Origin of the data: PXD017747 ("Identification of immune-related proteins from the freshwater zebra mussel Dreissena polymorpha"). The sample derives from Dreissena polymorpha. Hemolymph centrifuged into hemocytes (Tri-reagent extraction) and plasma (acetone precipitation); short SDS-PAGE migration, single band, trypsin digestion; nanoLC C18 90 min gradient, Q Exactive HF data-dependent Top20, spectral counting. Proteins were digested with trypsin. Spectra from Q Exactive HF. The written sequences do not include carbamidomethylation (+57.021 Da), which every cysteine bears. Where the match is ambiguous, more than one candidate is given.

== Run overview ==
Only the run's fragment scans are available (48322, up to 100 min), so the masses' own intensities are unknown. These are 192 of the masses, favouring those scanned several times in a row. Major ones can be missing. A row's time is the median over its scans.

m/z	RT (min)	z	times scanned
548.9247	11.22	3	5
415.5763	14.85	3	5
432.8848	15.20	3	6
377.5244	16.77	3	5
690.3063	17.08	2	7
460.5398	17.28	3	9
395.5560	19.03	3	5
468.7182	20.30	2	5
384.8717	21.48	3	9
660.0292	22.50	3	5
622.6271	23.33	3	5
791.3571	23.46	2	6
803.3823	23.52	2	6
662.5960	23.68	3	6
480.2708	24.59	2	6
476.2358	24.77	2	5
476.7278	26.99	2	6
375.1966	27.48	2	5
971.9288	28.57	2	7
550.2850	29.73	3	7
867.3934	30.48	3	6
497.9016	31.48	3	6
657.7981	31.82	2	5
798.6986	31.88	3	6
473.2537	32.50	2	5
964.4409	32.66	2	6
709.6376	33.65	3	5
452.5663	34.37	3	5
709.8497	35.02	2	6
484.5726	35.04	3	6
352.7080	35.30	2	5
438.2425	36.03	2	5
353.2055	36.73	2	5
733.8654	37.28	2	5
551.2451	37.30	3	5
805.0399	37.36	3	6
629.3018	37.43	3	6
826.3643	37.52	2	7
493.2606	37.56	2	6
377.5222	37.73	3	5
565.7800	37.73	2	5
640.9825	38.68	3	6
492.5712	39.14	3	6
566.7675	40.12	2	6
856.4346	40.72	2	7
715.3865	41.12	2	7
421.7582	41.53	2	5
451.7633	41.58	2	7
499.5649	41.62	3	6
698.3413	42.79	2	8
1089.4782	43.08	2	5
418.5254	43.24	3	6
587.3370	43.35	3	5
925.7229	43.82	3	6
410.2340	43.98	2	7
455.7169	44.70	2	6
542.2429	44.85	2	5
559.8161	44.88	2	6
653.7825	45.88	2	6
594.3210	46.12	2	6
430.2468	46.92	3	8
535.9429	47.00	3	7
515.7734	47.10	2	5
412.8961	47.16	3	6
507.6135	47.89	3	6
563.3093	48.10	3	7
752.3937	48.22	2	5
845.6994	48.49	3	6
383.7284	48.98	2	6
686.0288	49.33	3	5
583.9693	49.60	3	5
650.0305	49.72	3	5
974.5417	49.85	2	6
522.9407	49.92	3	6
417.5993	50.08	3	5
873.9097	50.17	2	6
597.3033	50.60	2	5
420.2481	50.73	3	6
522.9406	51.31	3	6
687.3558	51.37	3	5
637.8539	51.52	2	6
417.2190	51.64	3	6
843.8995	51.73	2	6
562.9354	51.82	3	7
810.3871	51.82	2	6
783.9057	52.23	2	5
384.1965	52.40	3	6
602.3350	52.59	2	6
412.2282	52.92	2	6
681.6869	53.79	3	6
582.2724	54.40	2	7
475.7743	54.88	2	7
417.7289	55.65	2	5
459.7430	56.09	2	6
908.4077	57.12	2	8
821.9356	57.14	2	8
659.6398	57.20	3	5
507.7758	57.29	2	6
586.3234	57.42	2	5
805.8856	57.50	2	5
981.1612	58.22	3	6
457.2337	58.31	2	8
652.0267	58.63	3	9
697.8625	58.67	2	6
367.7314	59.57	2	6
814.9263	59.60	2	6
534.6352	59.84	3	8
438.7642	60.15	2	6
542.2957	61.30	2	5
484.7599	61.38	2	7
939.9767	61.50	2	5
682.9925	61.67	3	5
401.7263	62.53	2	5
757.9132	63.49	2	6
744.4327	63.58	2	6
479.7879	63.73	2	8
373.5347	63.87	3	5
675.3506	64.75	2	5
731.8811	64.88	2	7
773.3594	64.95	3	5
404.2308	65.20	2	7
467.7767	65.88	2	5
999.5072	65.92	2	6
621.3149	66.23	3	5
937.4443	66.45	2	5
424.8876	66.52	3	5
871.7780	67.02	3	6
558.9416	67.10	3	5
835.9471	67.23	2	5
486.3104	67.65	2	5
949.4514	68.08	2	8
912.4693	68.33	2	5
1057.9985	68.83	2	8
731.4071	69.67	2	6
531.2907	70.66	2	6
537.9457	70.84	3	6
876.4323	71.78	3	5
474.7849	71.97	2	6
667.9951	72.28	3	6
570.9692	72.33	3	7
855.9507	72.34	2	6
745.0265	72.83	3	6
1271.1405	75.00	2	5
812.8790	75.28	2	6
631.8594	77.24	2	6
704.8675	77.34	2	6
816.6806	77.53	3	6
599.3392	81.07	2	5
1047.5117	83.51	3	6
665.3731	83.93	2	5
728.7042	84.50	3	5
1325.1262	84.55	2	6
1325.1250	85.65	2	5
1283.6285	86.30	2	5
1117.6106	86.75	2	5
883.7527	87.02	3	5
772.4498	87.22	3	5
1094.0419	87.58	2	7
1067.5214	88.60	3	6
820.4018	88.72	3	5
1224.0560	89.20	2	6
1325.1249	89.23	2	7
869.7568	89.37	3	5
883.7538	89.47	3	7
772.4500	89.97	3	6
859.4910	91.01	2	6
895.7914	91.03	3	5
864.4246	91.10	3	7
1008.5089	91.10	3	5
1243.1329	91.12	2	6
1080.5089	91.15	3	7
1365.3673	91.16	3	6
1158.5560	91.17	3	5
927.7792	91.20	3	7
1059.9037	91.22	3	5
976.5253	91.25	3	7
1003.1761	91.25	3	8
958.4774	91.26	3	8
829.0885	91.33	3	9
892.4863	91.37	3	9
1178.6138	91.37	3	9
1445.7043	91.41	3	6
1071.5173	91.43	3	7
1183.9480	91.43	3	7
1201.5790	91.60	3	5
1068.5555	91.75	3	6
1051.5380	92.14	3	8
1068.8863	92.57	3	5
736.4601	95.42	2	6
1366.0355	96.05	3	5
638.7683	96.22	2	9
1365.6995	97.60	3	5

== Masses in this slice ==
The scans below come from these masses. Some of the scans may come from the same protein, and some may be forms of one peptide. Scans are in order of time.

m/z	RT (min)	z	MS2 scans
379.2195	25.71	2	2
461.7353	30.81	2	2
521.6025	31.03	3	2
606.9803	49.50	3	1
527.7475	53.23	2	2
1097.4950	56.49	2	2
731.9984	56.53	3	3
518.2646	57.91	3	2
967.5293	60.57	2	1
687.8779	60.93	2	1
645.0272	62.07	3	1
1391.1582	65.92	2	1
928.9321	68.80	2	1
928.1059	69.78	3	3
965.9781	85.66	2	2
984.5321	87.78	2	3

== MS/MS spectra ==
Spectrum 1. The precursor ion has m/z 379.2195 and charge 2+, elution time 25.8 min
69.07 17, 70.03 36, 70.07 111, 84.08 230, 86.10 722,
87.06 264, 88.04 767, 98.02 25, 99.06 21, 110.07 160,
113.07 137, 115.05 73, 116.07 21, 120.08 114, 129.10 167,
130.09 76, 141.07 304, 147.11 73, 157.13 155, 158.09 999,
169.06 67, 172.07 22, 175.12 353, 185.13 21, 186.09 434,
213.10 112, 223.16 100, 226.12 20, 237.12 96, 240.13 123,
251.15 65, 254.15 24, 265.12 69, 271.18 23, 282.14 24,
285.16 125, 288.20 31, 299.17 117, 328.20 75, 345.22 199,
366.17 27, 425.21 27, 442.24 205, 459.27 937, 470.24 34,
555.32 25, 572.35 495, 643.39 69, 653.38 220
Ion assignments: 175.12: y1 +R, 288.20: y2 +I, 345.22: y3 +G, 459.27: y4 +N, 572.35: y5 +I, 643.39: y6 +A, 186.09: b2 +NA, 299.17: b3 +I, 470.24: b5 +NG, 328.20: y3-NH3, 442.24: y4-NH3, 169.06: b2-NH3, 282.14: b3-NH3, 87.06: a1, 158.09: a2, 271.18: a3, 157.13: int AI-CO, 172.07: int NG, 185.13: int AI, 285.16: int ING, 86.10: immonium L/I
Peptide call: NAINGIR
Conf.: confident
Competing matches: none in contention

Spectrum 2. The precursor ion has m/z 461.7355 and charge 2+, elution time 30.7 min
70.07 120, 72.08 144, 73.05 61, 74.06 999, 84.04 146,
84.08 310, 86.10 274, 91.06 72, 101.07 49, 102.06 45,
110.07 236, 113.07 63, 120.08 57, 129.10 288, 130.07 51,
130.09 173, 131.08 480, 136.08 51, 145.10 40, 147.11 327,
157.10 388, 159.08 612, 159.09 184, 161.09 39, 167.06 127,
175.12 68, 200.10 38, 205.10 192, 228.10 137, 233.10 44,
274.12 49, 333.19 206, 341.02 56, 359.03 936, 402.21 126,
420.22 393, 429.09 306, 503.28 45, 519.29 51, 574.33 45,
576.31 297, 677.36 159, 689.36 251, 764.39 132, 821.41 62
Ion assignments: 147.11: y1 +K, 333.19: y2 +W, 420.22: y3 +S, 519.29: y4 +V, 576.31: y5 +G, 677.36: y6 +T, 764.39: y7 +S, 821.41: y8 +G, 159.08: b2 +TG, 129.10: y1-H2O, 130.09: y1-NH3, 402.21: y3-H2O, 228.10: b3-H2O, 74.06: a1, 131.08: a2, 157.10: int GV, 274.12: int SW, 72.08: immonium V, 84.08: immonium K-NH3, 159.09: immonium W
Peptide call: TGSTGVSWK
Conf.: confident
Competing matches: none in contention

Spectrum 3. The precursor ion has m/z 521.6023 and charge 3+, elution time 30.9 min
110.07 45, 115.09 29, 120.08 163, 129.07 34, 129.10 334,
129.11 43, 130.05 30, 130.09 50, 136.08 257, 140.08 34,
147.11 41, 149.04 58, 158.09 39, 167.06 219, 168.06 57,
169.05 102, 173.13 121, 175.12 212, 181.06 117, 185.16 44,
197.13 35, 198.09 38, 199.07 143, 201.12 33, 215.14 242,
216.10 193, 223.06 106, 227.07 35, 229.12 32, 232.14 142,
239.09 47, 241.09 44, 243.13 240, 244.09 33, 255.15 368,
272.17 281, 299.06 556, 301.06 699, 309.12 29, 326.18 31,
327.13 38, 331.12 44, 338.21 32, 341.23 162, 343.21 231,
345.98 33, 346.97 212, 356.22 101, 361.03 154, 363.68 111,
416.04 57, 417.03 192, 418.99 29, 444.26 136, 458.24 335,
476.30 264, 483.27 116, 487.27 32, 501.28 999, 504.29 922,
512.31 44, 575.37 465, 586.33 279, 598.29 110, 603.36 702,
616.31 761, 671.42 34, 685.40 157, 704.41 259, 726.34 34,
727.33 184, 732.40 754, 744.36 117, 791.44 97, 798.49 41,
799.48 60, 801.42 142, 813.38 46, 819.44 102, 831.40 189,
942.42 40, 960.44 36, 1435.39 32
Ion assignments: 175.12: y1 +R, 272.17: y2 +P, 343.21: y3 +A, 444.26: y4 +T, 501.28: y5 +G, 616.31: y6 +D, 744.36: y7 +Q, 831.40: y8 +S, 960.44: y9 +E, 341.23: b3 +RLA, 504.29: b4 +Y, 603.36: b5 +V, 732.40: b6 +E, 819.44: b7 +S, 158.09: y1-NH3, 255.15: y2-NH3, 326.18: y3-NH3, 483.27: y5-H2O, 598.29: y6-H2O, 727.33: y7-NH3, 363.68: y7-H2O²⁺, 813.38: y8-H2O, 942.42: y9-H2O, 487.27: b4-NH3, 586.33: b5-NH3, 801.42: b7-H2O, 129.11: a1, 476.30: a4, 575.37: a5, 704.41: a6, 791.44: a7, 198.09: int SQ-H2O, 201.12: int VE-CO, 216.10: int SQ, 229.12: int VE, 244.09: int QD, 331.12: int SQD, 136.08: immonium Y
Peptide call: RLAYVESQDGTAPR
Conf.: confident
Competing matches: none in contention

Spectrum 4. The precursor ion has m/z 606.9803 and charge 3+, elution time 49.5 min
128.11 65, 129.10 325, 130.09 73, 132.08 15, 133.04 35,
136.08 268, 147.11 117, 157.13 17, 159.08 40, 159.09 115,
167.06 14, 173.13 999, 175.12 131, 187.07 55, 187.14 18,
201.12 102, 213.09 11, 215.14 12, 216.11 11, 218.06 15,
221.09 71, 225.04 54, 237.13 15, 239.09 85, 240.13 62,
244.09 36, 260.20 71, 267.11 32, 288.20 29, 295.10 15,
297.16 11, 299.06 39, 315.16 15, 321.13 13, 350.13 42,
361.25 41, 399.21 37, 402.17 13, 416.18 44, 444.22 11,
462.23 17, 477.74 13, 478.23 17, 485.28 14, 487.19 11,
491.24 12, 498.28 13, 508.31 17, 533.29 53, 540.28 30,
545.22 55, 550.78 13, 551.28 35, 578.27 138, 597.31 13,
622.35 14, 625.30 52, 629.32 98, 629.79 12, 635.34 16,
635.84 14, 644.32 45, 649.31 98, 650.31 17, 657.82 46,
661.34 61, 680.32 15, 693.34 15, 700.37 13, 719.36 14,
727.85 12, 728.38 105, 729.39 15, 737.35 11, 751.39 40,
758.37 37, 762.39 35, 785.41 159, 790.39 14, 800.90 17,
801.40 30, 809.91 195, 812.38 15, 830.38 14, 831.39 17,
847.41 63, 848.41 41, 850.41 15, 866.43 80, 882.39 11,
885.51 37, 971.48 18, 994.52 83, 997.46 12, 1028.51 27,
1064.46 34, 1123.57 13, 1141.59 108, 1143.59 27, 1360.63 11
Ion assignments: 147.11: y1 +K, 260.20: y2 +L, 361.25: y3 +T, 508.31: y4 +F, 622.35: y5 +N, 751.39: y6 +E, 866.43: y7 +D, 994.52: y8 +K, 1141.59: y9 +F, 635.34: y10²⁺ +K, 728.38: y12²⁺ +GE, 809.91: y13²⁺ +Y, 201.12: b2 +SI, 129.10: y1-H2O, 130.09: y1-NH3, 1123.57: y9-H2O, 800.90: y13-H2O²⁺, 801.40: y13-NH3²⁺, 173.13: a2, 187.14: int TL-CO, 215.14: int TL, 221.09: int YG, 297.16: int GEK-H2O, 315.16: int GEK, 350.13: int YGE, 462.23: int GEKF, 478.23: int YGEK, 136.08: immonium Y
Peptide call: SIYGEKFKDENFTLK
Conf.: confident
Competing matches: none in contention
Probable co-eluting peptide: DAGWGVMVSHR (2+, m/z 607.79): 175.12: y1, 187.07: b2, 244.09: b3, 399.21: y3, 487.19: b5, 498.28: y4, 629.32: y5, 785.41: y7, 971.48: y8, 1028.51: y9

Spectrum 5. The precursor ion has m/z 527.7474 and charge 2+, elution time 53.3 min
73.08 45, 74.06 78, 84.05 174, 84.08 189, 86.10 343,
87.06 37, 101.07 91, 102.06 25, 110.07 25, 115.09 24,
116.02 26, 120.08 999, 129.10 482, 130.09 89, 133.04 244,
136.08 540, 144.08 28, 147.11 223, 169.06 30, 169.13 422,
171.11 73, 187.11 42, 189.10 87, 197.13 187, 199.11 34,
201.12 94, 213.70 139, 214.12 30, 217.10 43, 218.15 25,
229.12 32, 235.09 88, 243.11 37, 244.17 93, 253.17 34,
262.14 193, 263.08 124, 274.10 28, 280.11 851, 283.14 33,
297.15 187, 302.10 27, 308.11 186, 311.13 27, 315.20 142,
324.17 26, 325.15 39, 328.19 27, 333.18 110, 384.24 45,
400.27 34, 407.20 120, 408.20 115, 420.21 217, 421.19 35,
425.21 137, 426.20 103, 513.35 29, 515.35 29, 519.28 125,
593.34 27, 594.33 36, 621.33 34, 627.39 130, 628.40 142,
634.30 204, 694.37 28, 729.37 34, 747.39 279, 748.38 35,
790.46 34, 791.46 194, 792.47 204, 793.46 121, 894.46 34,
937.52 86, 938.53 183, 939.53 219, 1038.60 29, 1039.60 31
Ion assignments: 147.11: y1 +K, 262.14: y2 +D, 333.18: y3 +A, 420.21: y4 +S, 519.28: y5 +V, 634.30: y6 +D, 747.39: y7 +L, 894.46: y8 +F, 308.11: b2 +CF, 421.19: b3 +L, 129.10: y1-H2O, 130.09: y1-NH3, 729.37: y7-H2O, 133.04: a1, 280.11: a2, 187.11: int VS, 201.12: int LD-CO, 229.12: int LD, 274.10: int SAD, 328.19: int LDV, 84.08: immonium K-NH3, 86.10: immonium L/I, 120.08: immonium F
Peptide call: CFLDVSADK
Conf.: confident
Competing matches: none in contention

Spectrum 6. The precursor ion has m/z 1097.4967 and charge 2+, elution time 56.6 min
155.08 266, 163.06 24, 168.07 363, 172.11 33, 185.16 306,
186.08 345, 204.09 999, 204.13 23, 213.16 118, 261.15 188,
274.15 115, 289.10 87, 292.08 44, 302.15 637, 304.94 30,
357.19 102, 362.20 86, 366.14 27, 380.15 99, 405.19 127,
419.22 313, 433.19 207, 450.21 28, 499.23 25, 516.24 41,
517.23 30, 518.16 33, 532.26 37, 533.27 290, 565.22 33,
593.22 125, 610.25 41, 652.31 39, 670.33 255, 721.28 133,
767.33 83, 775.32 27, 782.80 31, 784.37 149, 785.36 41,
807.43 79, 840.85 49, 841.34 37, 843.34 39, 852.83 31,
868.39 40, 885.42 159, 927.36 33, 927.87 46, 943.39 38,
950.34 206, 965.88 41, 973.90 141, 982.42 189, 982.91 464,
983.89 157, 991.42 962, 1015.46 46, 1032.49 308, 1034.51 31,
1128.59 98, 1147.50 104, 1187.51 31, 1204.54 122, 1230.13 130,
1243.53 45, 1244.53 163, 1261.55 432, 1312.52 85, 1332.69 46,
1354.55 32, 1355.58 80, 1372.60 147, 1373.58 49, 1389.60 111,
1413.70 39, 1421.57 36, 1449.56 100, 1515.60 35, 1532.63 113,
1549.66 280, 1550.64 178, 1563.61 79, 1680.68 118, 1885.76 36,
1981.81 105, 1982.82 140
Ion assignments: 204.13: y2 +GK, 261.15: y3 +G, 362.20: y4 +T, 419.22: y5 +G, 533.27: y6 +N, 670.33: y7 +H, 784.37: y8 +N, 885.42: y9 +T, 1032.49: y10 +F, 1147.50: y11 +D, 1204.54: y12 +G, 1261.55: y13 +G, 1389.60: y14 +Q, 1549.66: y15 +C, 775.32: y15²⁺, 1680.68: y16 +M, 840.85: y16²⁺, 1981.81: y19 +PGF, 991.42: y19²⁺, 213.16: b2 +VI, 516.24: y6-NH3, 652.31: y7-H2O, 767.33: y8-NH3, 868.39: y9-NH3, 1015.46: y10-NH3, 1187.51: y12-NH3, 1243.53: y13-H2O, 1244.53: y13-NH3, 1372.60: y14-NH3, 1532.63: y15-NH3, 982.42: y19-H2O²⁺, 982.91: y19-NH3²⁺, 185.16: a2, 155.08: int PG, 289.10: int CQ, 292.08: int MC, 302.15: int PGF, 433.19: int PGFM, 593.22: int PGFMC, 721.28: int PGFMCQ, 1982.82: y19+i
Peptide call: VIPGFMCQGGDFTNHNGTGGK
Conf.: confident
Competing matches: none in contention

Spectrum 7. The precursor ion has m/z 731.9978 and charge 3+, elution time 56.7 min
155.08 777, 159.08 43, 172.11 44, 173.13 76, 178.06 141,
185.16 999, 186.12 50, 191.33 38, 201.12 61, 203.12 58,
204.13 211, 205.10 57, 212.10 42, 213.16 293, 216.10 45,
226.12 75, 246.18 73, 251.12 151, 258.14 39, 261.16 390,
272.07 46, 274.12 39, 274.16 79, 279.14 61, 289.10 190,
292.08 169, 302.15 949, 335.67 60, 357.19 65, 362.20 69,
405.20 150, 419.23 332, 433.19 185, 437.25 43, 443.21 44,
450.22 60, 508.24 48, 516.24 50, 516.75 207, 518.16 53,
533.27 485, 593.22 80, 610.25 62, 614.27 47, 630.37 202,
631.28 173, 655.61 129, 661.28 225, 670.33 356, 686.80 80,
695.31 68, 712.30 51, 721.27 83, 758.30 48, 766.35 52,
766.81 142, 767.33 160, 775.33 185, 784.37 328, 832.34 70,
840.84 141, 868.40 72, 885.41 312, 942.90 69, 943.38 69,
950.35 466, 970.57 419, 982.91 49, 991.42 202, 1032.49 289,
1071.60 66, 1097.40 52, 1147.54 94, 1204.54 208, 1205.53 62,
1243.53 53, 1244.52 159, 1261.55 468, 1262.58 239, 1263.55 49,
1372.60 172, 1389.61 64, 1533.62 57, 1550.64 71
The same neutral mass as scan 6, at another charge and at about the same time. Recurring here: scan 6's y9, y10, y12, y13, y14, y15²⁺, y16²⁺ and y19²⁺.
Ion assignments: 204.13: y2 +GK, 261.16: y3 +G, 362.20: y4 +T, 419.23: y5 +G, 533.27: y6 +N, 670.33: y7 +H, 335.67: y7²⁺, 784.37: y8 +N, 885.41: y9 +T, 443.21: y9²⁺, 1032.49: y10 +F, 516.75: y10²⁺, 1204.54: y12 +GD, 1261.55: y13 +G, 631.28: y13²⁺, 1389.61: y14 +Q, 695.31: y14²⁺, 775.33: y15²⁺ +C, 840.84: y16²⁺ +M, 942.90: y18²⁺ +GF, 991.42: y19²⁺ +P, 661.28: y19³⁺, 213.16: b2 +VI, 186.12: y2-H2O, 516.24: y6-NH3, 767.33: y8-NH3, 868.40: y9-NH3, 508.24: y10-NH3²⁺, 1243.53: y13-H2O, 1244.52: y13-NH3, 1372.60: y14-NH3, 686.80: y14-NH3²⁺, 766.81: y15-NH3²⁺, 832.34: y16-NH3²⁺, 982.91: y19-NH3²⁺, 185.16: a2, 155.08: int PG, 159.08: int GT, 205.10: int GF, 216.10: int TN, 289.10: int CQ, 292.08: int MC, 302.15: int PGF, 433.19: int PGFM, 593.22: int PGFMC
Peptide call: VIPGFMCQGGDFTNHNGTGGK
Conf.: confident
Competing matches: none in contention

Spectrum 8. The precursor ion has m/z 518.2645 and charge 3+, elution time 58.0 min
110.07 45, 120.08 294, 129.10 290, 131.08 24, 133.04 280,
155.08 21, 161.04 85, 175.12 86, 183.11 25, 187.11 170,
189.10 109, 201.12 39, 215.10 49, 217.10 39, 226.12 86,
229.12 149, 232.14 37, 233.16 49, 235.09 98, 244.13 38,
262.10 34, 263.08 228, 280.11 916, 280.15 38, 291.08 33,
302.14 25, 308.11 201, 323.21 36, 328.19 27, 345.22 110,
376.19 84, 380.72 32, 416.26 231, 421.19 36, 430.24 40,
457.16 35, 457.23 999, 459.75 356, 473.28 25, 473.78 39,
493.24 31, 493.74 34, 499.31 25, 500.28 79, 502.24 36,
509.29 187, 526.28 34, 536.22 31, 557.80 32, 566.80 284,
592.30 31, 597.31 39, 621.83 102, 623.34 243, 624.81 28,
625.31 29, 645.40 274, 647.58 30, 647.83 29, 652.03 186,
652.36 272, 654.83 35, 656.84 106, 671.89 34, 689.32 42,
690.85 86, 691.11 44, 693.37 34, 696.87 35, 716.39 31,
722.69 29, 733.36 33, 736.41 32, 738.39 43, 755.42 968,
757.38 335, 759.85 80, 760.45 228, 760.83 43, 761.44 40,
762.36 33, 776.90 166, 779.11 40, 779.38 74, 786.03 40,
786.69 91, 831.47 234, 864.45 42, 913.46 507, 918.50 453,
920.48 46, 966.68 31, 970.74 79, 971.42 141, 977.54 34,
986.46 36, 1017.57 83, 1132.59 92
Compared with scan 5, this peptide measures about 498.29 Da heavier. Recurring here: scan 5's b2 and b3. Shifted by that mass: scan 5's y1 to 645.40 (y6 here), y3 to 831.47 (y8 here), y4 to 918.50 (y9 here), y5 to 1017.57 (y10 here), y6 to 1132.59 (y11 here).
Ion assignments: 175.12: y1 +R, 232.14: y2 +G, 345.22: y3 +L, 416.26: y4 +A, 645.40: y6 +KT, 323.21: y6²⁺, 380.72: y7²⁺ +D, 831.47: y8 +A, 918.50: y9 +S, 459.75: y9²⁺, 1017.57: y10 +V, 509.29: y10²⁺, 1132.59: y11 +D, 566.80: y11²⁺, 623.34: y12²⁺ +L, 696.87: y13²⁺ +F, 308.11: b2 +CF, 421.19: b3 +L, 536.22: b4 +D, 500.28: y5-NH3, 557.80: y11-H2O²⁺, 133.04: a1, 280.11: a2, 776.90: precursor²⁺, 187.11: int VS, 201.12: int LD-CO, 215.10: int DV, 229.12: int LD, 244.13: int DK, 302.14: int DVS, 376.19: int FLD, 120.08: immonium F
Peptide call: CFLDVSADKTALGR
Conf.: confident
Competing matches: none in contention

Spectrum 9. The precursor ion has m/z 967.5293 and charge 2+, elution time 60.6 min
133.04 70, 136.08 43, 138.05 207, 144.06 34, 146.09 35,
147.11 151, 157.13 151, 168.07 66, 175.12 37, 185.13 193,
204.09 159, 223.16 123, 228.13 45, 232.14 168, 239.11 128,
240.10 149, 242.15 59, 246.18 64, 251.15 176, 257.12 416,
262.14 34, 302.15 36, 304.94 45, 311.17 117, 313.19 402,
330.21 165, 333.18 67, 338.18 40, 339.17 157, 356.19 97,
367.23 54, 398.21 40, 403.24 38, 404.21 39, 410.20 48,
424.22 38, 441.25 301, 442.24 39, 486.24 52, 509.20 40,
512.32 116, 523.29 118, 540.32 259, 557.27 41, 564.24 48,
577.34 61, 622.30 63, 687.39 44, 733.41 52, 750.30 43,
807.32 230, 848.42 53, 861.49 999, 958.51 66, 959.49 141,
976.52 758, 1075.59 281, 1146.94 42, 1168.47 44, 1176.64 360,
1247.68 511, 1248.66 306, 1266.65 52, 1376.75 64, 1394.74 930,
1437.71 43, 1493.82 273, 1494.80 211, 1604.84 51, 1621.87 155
Ion assignments: 147.11: y1 +K, 246.18: y2 +V, 577.34: y5 +PYA, 861.49: y8 +GAR, 976.52: y9 +N(deam), 1075.59: y10 +V, 1176.64: y11 +T, 1247.68: y12 +A, 1394.74: y13 +F, 1493.82: y14 +V, 1621.87: y15 +Q, 185.13: b2 +AL, 313.19: b3 +Q, 441.25: b4 +Q, 540.32: b5 +V, 687.39: b6 +F, 959.49: y9-NH3, 1604.84: y15-NH3, 424.22: b4-NH3, 523.29: b5-NH3, 157.13: a2, 512.32: a5, 228.13: int QV, 242.15: int LQ, 257.12: int QQ, 356.19: int QQV, 136.08: immonium Y
Peptide call: ALQQVFATVN(deam)GARPYAVK
Conf.: confident
Competing matches: none in contention

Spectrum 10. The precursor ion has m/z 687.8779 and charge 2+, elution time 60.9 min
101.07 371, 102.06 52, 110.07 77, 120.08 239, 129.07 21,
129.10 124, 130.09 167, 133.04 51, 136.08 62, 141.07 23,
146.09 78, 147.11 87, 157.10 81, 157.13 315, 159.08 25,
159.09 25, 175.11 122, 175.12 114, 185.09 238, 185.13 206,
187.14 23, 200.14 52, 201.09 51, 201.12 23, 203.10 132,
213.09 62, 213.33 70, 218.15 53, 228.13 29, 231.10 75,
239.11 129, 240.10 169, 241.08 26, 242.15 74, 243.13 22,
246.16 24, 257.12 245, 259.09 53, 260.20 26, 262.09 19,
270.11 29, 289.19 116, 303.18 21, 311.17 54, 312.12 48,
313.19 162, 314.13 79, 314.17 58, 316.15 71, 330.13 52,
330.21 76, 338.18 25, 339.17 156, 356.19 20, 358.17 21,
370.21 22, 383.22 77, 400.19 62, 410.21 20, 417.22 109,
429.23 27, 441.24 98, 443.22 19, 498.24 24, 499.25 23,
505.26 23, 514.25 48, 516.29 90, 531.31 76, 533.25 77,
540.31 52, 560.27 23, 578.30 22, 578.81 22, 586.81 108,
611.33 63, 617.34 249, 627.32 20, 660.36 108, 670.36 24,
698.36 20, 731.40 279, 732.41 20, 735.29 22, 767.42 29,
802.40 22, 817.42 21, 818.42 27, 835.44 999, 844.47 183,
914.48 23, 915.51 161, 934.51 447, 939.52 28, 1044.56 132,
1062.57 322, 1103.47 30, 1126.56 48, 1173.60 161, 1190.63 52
Compared with scan 9, this peptide measures about 559.30 Da lighter. Recurring here: that scan's b2, b3, b4 and b5. Shifted by that mass: scan 9's y9 to 417.22 (y4 here), y10 to 516.29 (y5 here), y11 to 617.34 (y6 here), y13 to 835.44 (y8 here), y14 to 934.51 (y9 here).
Ion assignments: 175.12: y1 +R, 246.16: y2 +A, 303.18: y3 +G, 417.22: y4 +N, 516.29: y5 +V, 617.34: y6 +T, 835.44: y8 +FA, 934.51: y9 +V, 1062.57: y10 +Q, 1190.63: y11 +Q, 185.13: b2 +AL, 313.19: b3 +Q, 441.24: b4 +Q, 540.31: b5 +V, 400.19: y4-NH3, 817.42: y8-H2O, 818.42: y8-NH3, 1044.56: y10-H2O, 1173.60: y11-NH3, 586.81: y11-H2O²⁺, 157.13: a2, 129.07: int GA, 200.14: int QV-CO, 201.12: int TV, 228.13: int QV, 242.15: int LQ, 257.12: int QQ, 356.19: int QQV, 370.21: int LQQ, 101.07: immonium Q, 120.08: immonium F
Peptide call: ALQQVFATVNGAR
Conf.: confident
Competing matches: none in contention

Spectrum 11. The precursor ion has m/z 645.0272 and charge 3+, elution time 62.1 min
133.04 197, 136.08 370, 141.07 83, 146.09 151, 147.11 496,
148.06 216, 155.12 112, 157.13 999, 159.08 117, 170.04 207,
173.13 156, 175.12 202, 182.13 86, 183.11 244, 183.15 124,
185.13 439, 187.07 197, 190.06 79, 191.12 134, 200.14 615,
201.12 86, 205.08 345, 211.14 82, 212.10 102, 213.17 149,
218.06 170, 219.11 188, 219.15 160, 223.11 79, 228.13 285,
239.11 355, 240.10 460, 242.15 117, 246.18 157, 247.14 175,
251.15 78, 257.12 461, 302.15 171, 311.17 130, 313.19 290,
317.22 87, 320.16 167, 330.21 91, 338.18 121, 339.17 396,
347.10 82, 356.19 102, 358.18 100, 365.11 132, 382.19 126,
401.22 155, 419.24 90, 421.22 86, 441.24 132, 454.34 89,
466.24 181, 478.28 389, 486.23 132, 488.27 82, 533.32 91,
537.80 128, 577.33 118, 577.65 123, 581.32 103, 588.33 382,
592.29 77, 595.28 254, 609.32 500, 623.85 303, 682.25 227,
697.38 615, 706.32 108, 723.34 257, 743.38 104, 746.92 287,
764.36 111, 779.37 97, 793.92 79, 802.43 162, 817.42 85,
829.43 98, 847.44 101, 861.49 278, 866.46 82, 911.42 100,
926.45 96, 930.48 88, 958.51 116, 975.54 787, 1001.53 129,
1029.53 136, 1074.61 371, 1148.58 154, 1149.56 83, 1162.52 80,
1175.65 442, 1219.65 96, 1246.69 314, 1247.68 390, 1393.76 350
Relative to scan 9, this peptide measures about 0.98 Da lighter. The peaks in common include that scan's b2, b3, b4, y1, y2, y5 and y8. Moved by the same mass: that scan's y9 to 975.54, y10 to 1074.61, y11 to 1175.65, y12 to 1246.69, y13 to 1393.76.
Ion assignments: 147.11: y1 +K, 246.18: y2 +V, 317.22: y3 +A, 577.33: y5 +PY, 861.49: y8 +GAR, 975.54: y9 +N, 488.27: y9²⁺, 1074.61: y10 +V, 537.80: y10²⁺, 1175.65: y11 +T, 588.33: y11²⁺, 1246.69: y12 +A, 623.85: y12²⁺, 1393.76: y13 +F, 697.38: y13²⁺, 746.92: y14²⁺ +V, 185.13: b2 +AL, 313.19: b3 +Q, 441.24: b4 +Q, 958.51: y9-NH3, 802.43: y15-NH3²⁺, 866.46: y16-NH3²⁺, 157.13: a2, 302.15: int FAT-H2O, 320.16: int FAT, 356.19: int QQV, 136.08: immonium Y, 1247.68: y12+i
Peptide call: ALQQVFATVNGARPYAVK
Conf.: confident
Competing matches: none in contention

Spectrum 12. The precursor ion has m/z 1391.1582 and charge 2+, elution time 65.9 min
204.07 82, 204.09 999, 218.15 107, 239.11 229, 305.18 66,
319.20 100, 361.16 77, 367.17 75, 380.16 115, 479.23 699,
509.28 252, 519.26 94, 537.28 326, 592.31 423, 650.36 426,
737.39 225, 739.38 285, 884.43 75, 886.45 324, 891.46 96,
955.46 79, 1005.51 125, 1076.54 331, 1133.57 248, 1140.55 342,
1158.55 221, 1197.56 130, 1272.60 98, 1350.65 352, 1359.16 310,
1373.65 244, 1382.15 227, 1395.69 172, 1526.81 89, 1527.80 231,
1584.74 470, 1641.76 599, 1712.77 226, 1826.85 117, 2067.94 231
Ion assignments: 218.15: y2 +AK, 319.20: y3 +T, 479.23: y4 +C, 592.31: y5 +L, 739.38: y6 +F, 886.45: y7 +F, 1158.55: y10 +GSQ, 1272.60: y11 +N, 1373.65: y12 +T, 1584.74: y14 +PN, 1641.76: y15 +G, 1826.85: y17 +NA, 239.11: b2 +HT, 367.17: b4 +GA, 537.28: b6 +GI, 650.36: b7 +L, 737.39: b8 +S, 884.43: b9 +M(ox), 955.46: b10 +A, 1140.55: b12 +NA, 1197.56: b13 +G, 2067.94: y20-CH4SO, 519.26: b6-H2O, 891.46: b10-CH4SO, 1005.51: b11-CH4SO, 1076.54: b12-CH4SO, 1133.57: b13-CH4SO, 509.28: a6, 1359.16: precursor-CH4SO²⁺, 1382.15: precursor-H2O²⁺
Peptide call: HTGAGILSM(ox)ANAGPNTNGSQFFLCTAK
Conf.: confident
Competing matches: none in contention

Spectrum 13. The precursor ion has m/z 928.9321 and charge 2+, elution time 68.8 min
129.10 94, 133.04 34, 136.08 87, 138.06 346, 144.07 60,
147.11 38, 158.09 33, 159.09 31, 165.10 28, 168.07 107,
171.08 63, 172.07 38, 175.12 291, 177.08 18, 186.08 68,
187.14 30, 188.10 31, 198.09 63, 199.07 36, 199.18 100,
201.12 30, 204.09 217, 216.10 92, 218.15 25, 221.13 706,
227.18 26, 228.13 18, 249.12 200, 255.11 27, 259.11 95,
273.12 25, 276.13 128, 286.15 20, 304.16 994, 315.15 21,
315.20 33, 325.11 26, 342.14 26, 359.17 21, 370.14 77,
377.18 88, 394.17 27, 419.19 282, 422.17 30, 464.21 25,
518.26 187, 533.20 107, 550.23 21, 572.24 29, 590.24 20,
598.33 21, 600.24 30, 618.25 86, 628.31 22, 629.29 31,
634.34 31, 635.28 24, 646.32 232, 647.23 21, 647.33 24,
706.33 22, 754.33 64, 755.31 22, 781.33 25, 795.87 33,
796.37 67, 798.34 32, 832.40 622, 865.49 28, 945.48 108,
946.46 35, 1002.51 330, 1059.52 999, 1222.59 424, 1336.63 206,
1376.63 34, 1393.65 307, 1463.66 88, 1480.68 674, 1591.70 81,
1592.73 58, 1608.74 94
Ion assignments: 175.12: y1 +R, 304.16: y2 +E, 419.19: y3 +D, 518.26: y4 +V, 646.32: y5 +Q, 832.40: y6 +W, 945.48: y7 +I, 1002.51: y8 +G, 1059.52: y9 +G, 1222.59: y10 +Y, 1336.63: y11 +N, 1393.65: y12 +G, 1480.68: y13 +S, 1608.74: y14 +Q, 249.12: b2 +TF, 377.18: b3 +Q, 464.21: b4 +S, 635.28: b6 +GN, 798.34: b7 +Y, 158.09: y1-NH3, 286.15: y2-H2O, 628.31: y5-H2O, 629.29: y5-NH3, 1376.63: y12-NH3, 1463.66: y13-NH3, 1591.70: y14-NH3, 795.87: y14-H2O²⁺, 359.17: b3-H2O, 618.25: b6-NH3, 221.13: a2, 172.07: int GN, 188.10: int QS-CO, 198.09: int QS-H2O, 216.10: int QS, 228.13: int QV, 255.11: int QSG-H2O, 259.11: int SGN, 273.12: int QSG, 276.13: int FQ, 315.15: int WQ, 422.17: int SGNY, 136.08: immonium Y, 159.09: immonium W
Peptide call: TFQSGNYGGIWQVDER
Conf.: confident
Competing matches: none in contention

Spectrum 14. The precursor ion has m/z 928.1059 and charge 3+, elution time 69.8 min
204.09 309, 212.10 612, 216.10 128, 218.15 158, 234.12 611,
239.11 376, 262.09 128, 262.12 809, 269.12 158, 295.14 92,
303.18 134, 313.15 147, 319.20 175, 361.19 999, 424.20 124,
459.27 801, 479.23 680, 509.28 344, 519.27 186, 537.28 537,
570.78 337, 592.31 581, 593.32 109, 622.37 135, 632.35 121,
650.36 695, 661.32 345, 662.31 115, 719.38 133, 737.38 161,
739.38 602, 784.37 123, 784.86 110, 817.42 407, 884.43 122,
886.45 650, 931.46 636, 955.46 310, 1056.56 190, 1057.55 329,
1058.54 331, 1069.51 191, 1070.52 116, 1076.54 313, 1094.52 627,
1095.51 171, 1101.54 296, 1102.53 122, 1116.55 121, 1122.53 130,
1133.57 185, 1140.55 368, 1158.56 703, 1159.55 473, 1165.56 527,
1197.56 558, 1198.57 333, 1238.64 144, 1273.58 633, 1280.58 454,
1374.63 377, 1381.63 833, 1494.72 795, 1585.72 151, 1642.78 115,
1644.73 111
Against scan 12, the neutral mass is about 0.99 Da heavier. Recurring here: that scan's b13, y2, y3, y4, y5, y6, y7 and y10. Moved by the same mass: scan 12's y11 to 1273.58, y12 to 1374.63, y14 to 1585.72.
Ion assignments: 218.15: y2 +AK, 319.20: y3 +T, 479.23: y4 +C, 592.31: y5 +L, 739.38: y6 +F, 886.45: y7 +F, 1101.54: y9 +SQ, 1158.56: y10 +G, 1273.58: y11 +N(deam), 1374.63: y12 +T, 1585.72: y14 +PN, 239.11: b2 +HT, 424.20: b5 +GAG, 537.28: b6 +I, 650.36: b7 +L, 737.38: b8 +S, 884.43: b9 +M(ox), 955.46: b10 +A, 1069.51: b11 +N, 1140.55: b12 +A, 570.78: b12²⁺, 1197.56: b13 +G, 361.19: y6-H2O²⁺, 784.37: y14-H2O²⁺, 784.86: y14-NH3²⁺, 519.27: b6-H2O, 632.35: b7-H2O, 719.38: b8-H2O, 1076.54: b12-CH4SO, 1122.53: b12-H2O, 1133.57: b13-CH4SO, 509.28: a6, 622.37: a7, 212.10: int PN, 216.10: int NT, 269.12: int GPN, 295.14: int FF, 313.15: int PNT
Peptide call: HTGAGILSM(ox)ANAGPNTN(deam)GSQFFLCTAK
Conf.: probable
Competing matches: none in contention

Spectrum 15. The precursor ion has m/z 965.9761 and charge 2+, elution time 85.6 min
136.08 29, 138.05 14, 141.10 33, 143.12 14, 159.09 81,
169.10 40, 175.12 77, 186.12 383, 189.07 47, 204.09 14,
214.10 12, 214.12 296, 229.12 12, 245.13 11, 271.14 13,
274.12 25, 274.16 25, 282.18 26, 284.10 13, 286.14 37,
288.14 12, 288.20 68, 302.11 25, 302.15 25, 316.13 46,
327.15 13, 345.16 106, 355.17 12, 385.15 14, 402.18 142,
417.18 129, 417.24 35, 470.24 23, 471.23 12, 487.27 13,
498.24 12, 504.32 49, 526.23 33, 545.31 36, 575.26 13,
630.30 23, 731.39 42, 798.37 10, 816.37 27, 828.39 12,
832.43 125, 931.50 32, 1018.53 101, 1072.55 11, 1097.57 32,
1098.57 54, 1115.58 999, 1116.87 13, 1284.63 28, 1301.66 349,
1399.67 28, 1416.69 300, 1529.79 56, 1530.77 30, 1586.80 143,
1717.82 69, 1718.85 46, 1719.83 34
Ion assignments: 175.12: y1 +R, 288.20: y2 +L, 417.24: y3 +E, 545.31: y4 +Q, 731.39: y5 +W, 832.43: y6 +T, 931.50: y7 +V, 1018.53: y8 +S, 1115.58: y9 +P, 1301.66: y10 +W, 1416.69: y11 +D, 1529.79: y12 +I, 1586.80: y13 +G, 1717.82: y14 +M, 214.12: b2 +NV, 345.16: b3 +M, 402.18: b4 +G, 630.30: b6 +ID, 816.37: b7 +W, 1097.57: y9-H2O, 1098.57: y9-NH3, 1284.63: y10-NH3, 1399.67: y11-NH3, 327.15: b3-H2O, 385.15: b4-NH3, 498.24: b5-NH3, 186.12: a2, 189.07: int MG, 229.12: int ID, 274.12: int DW-CO, 286.14: int GID, 288.14: int TW, 302.11: int DW, 302.15: int MGI, 417.18: int MGID, 470.24: int WPSV, 159.09: immonium W
Peptide call: NVMGIDWPSVTWQELR
Conf.: confident
Competing matches: none in contention

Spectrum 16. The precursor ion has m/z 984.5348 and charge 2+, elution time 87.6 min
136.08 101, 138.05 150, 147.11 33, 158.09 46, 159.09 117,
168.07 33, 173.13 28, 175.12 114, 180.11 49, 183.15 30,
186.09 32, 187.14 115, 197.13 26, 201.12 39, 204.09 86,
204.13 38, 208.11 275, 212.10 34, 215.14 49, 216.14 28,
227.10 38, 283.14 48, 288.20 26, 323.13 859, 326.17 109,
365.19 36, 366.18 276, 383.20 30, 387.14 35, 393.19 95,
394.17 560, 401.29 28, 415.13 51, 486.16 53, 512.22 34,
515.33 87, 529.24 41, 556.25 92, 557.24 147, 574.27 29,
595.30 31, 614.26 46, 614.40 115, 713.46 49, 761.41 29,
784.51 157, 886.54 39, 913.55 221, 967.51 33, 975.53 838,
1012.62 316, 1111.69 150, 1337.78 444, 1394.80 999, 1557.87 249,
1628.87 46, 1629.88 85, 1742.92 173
Ion assignments: 175.12: y1 +R, 288.20: y2 +I, 401.29: y3 +I, 515.33: y4 +N, 614.40: y5 +V, 713.46: y6 +V, 784.51: y7 +A, 913.55: y8 +E, 1012.62: y9 +V, 1111.69: y10 +V, 1337.78: y12 +PE, 1394.80: y13 +G, 1557.87: y14 +Y, 574.27: b5, 158.09: y1-NH3, 208.11: b2-H2O, 323.13: b3-NH3, 393.19: b4-H2O, 394.17: b4-NH3, 556.25: b5-H2O, 557.24: b5-NH3, 614.26: b6-NH3, 975.53: precursor-H2O²⁺, 186.09: int NA, 212.10: int PN, 227.10: int PE, 283.14: int PNA, 326.17: int PEV, 383.20: int GPEV, 136.08: immonium Y
Peptide call: QPNAYGPEVVEAVVNIIR
Conf.: confident
Competing matches: none in contention

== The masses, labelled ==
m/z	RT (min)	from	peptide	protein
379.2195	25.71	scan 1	NAINGIR	Uncharacterized protein (A0A9D4ERL0)
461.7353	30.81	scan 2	TGSTGVSWK	Uncharacterized protein (A0A9D4ERL0)
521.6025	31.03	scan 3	RLAYVESQDGTAPR	Uncharacterized protein (A0A9D4ERL0)
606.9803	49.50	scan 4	SIYGEKFKDENFTLK	Peptidyl-prolyl cis-trans isomerase (A0A9D4RLG6)
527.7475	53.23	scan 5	CFLDVSADK	Peptidyl-prolyl cis-trans isomerase (A0A9D4RLG6)
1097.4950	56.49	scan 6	VIPGFMCQGGDFTNHNGTGGK	Peptidyl-prolyl cis-trans isomerase (A0A9D4RLG6)
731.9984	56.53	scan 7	VIPGFMCQGGDFTNHNGTGGK	Peptidyl-prolyl cis-trans isomerase (A0A9D4RLG6)
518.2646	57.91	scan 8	CFLDVSADKTALGR	Peptidyl-prolyl cis-trans isomerase (A0A9D4RLG6)
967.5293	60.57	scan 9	ALQQVFATVN(deam)GARPYAVK	Uncharacterized protein (A0A9D4ERL0)
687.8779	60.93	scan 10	ALQQVFATVNGAR	Uncharacterized protein (A0A9D4ERL0)
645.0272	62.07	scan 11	ALQQVFATVNGARPYAVK	Uncharacterized protein (A0A9D4ERL0)
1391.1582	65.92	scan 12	HTGAGILSM(ox)ANAGPNTNGSQFFLCTAK	Peptidyl-prolyl cis-trans isomerase (A0A9D4RLG6)
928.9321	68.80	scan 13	TFQSGNYGGIWQVDER	Uncharacterized protein (A0A9D4ERL0)
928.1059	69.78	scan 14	HTGAGILSM(ox)ANAGPNTN(deam)GSQFFLCTAK	Peptidyl-prolyl cis-trans isomerase (A0A9D4RLG6)
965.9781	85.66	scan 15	NVMGIDWPSVTWQELR	Uncharacterized protein (A0A9D4ERL0)
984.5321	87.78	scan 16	QPNAYGPEVVEAVVNIIR	Uncharacterized protein (A0A9D4ERL0)

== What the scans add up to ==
- Scans 1, 2, 3, 9, 10, 11, 13, 15 and 16: 8 peptides of Uncharacterized protein (DPMN_163179, A0A9D4ERL0). These scans cover residues 29-46, 60-89, 109-124, 141-149, 253-259 and 274-291 of its 724 residues.
- Scans 4, 5, 6, 7, 8, 12 and 14: 5 peptides of Peptidyl-prolyl cis-trans isomerase (DPMN_034982, A0A9D4RLG6). These scans cover residues 6-19 and 56-118 of its 164 residues.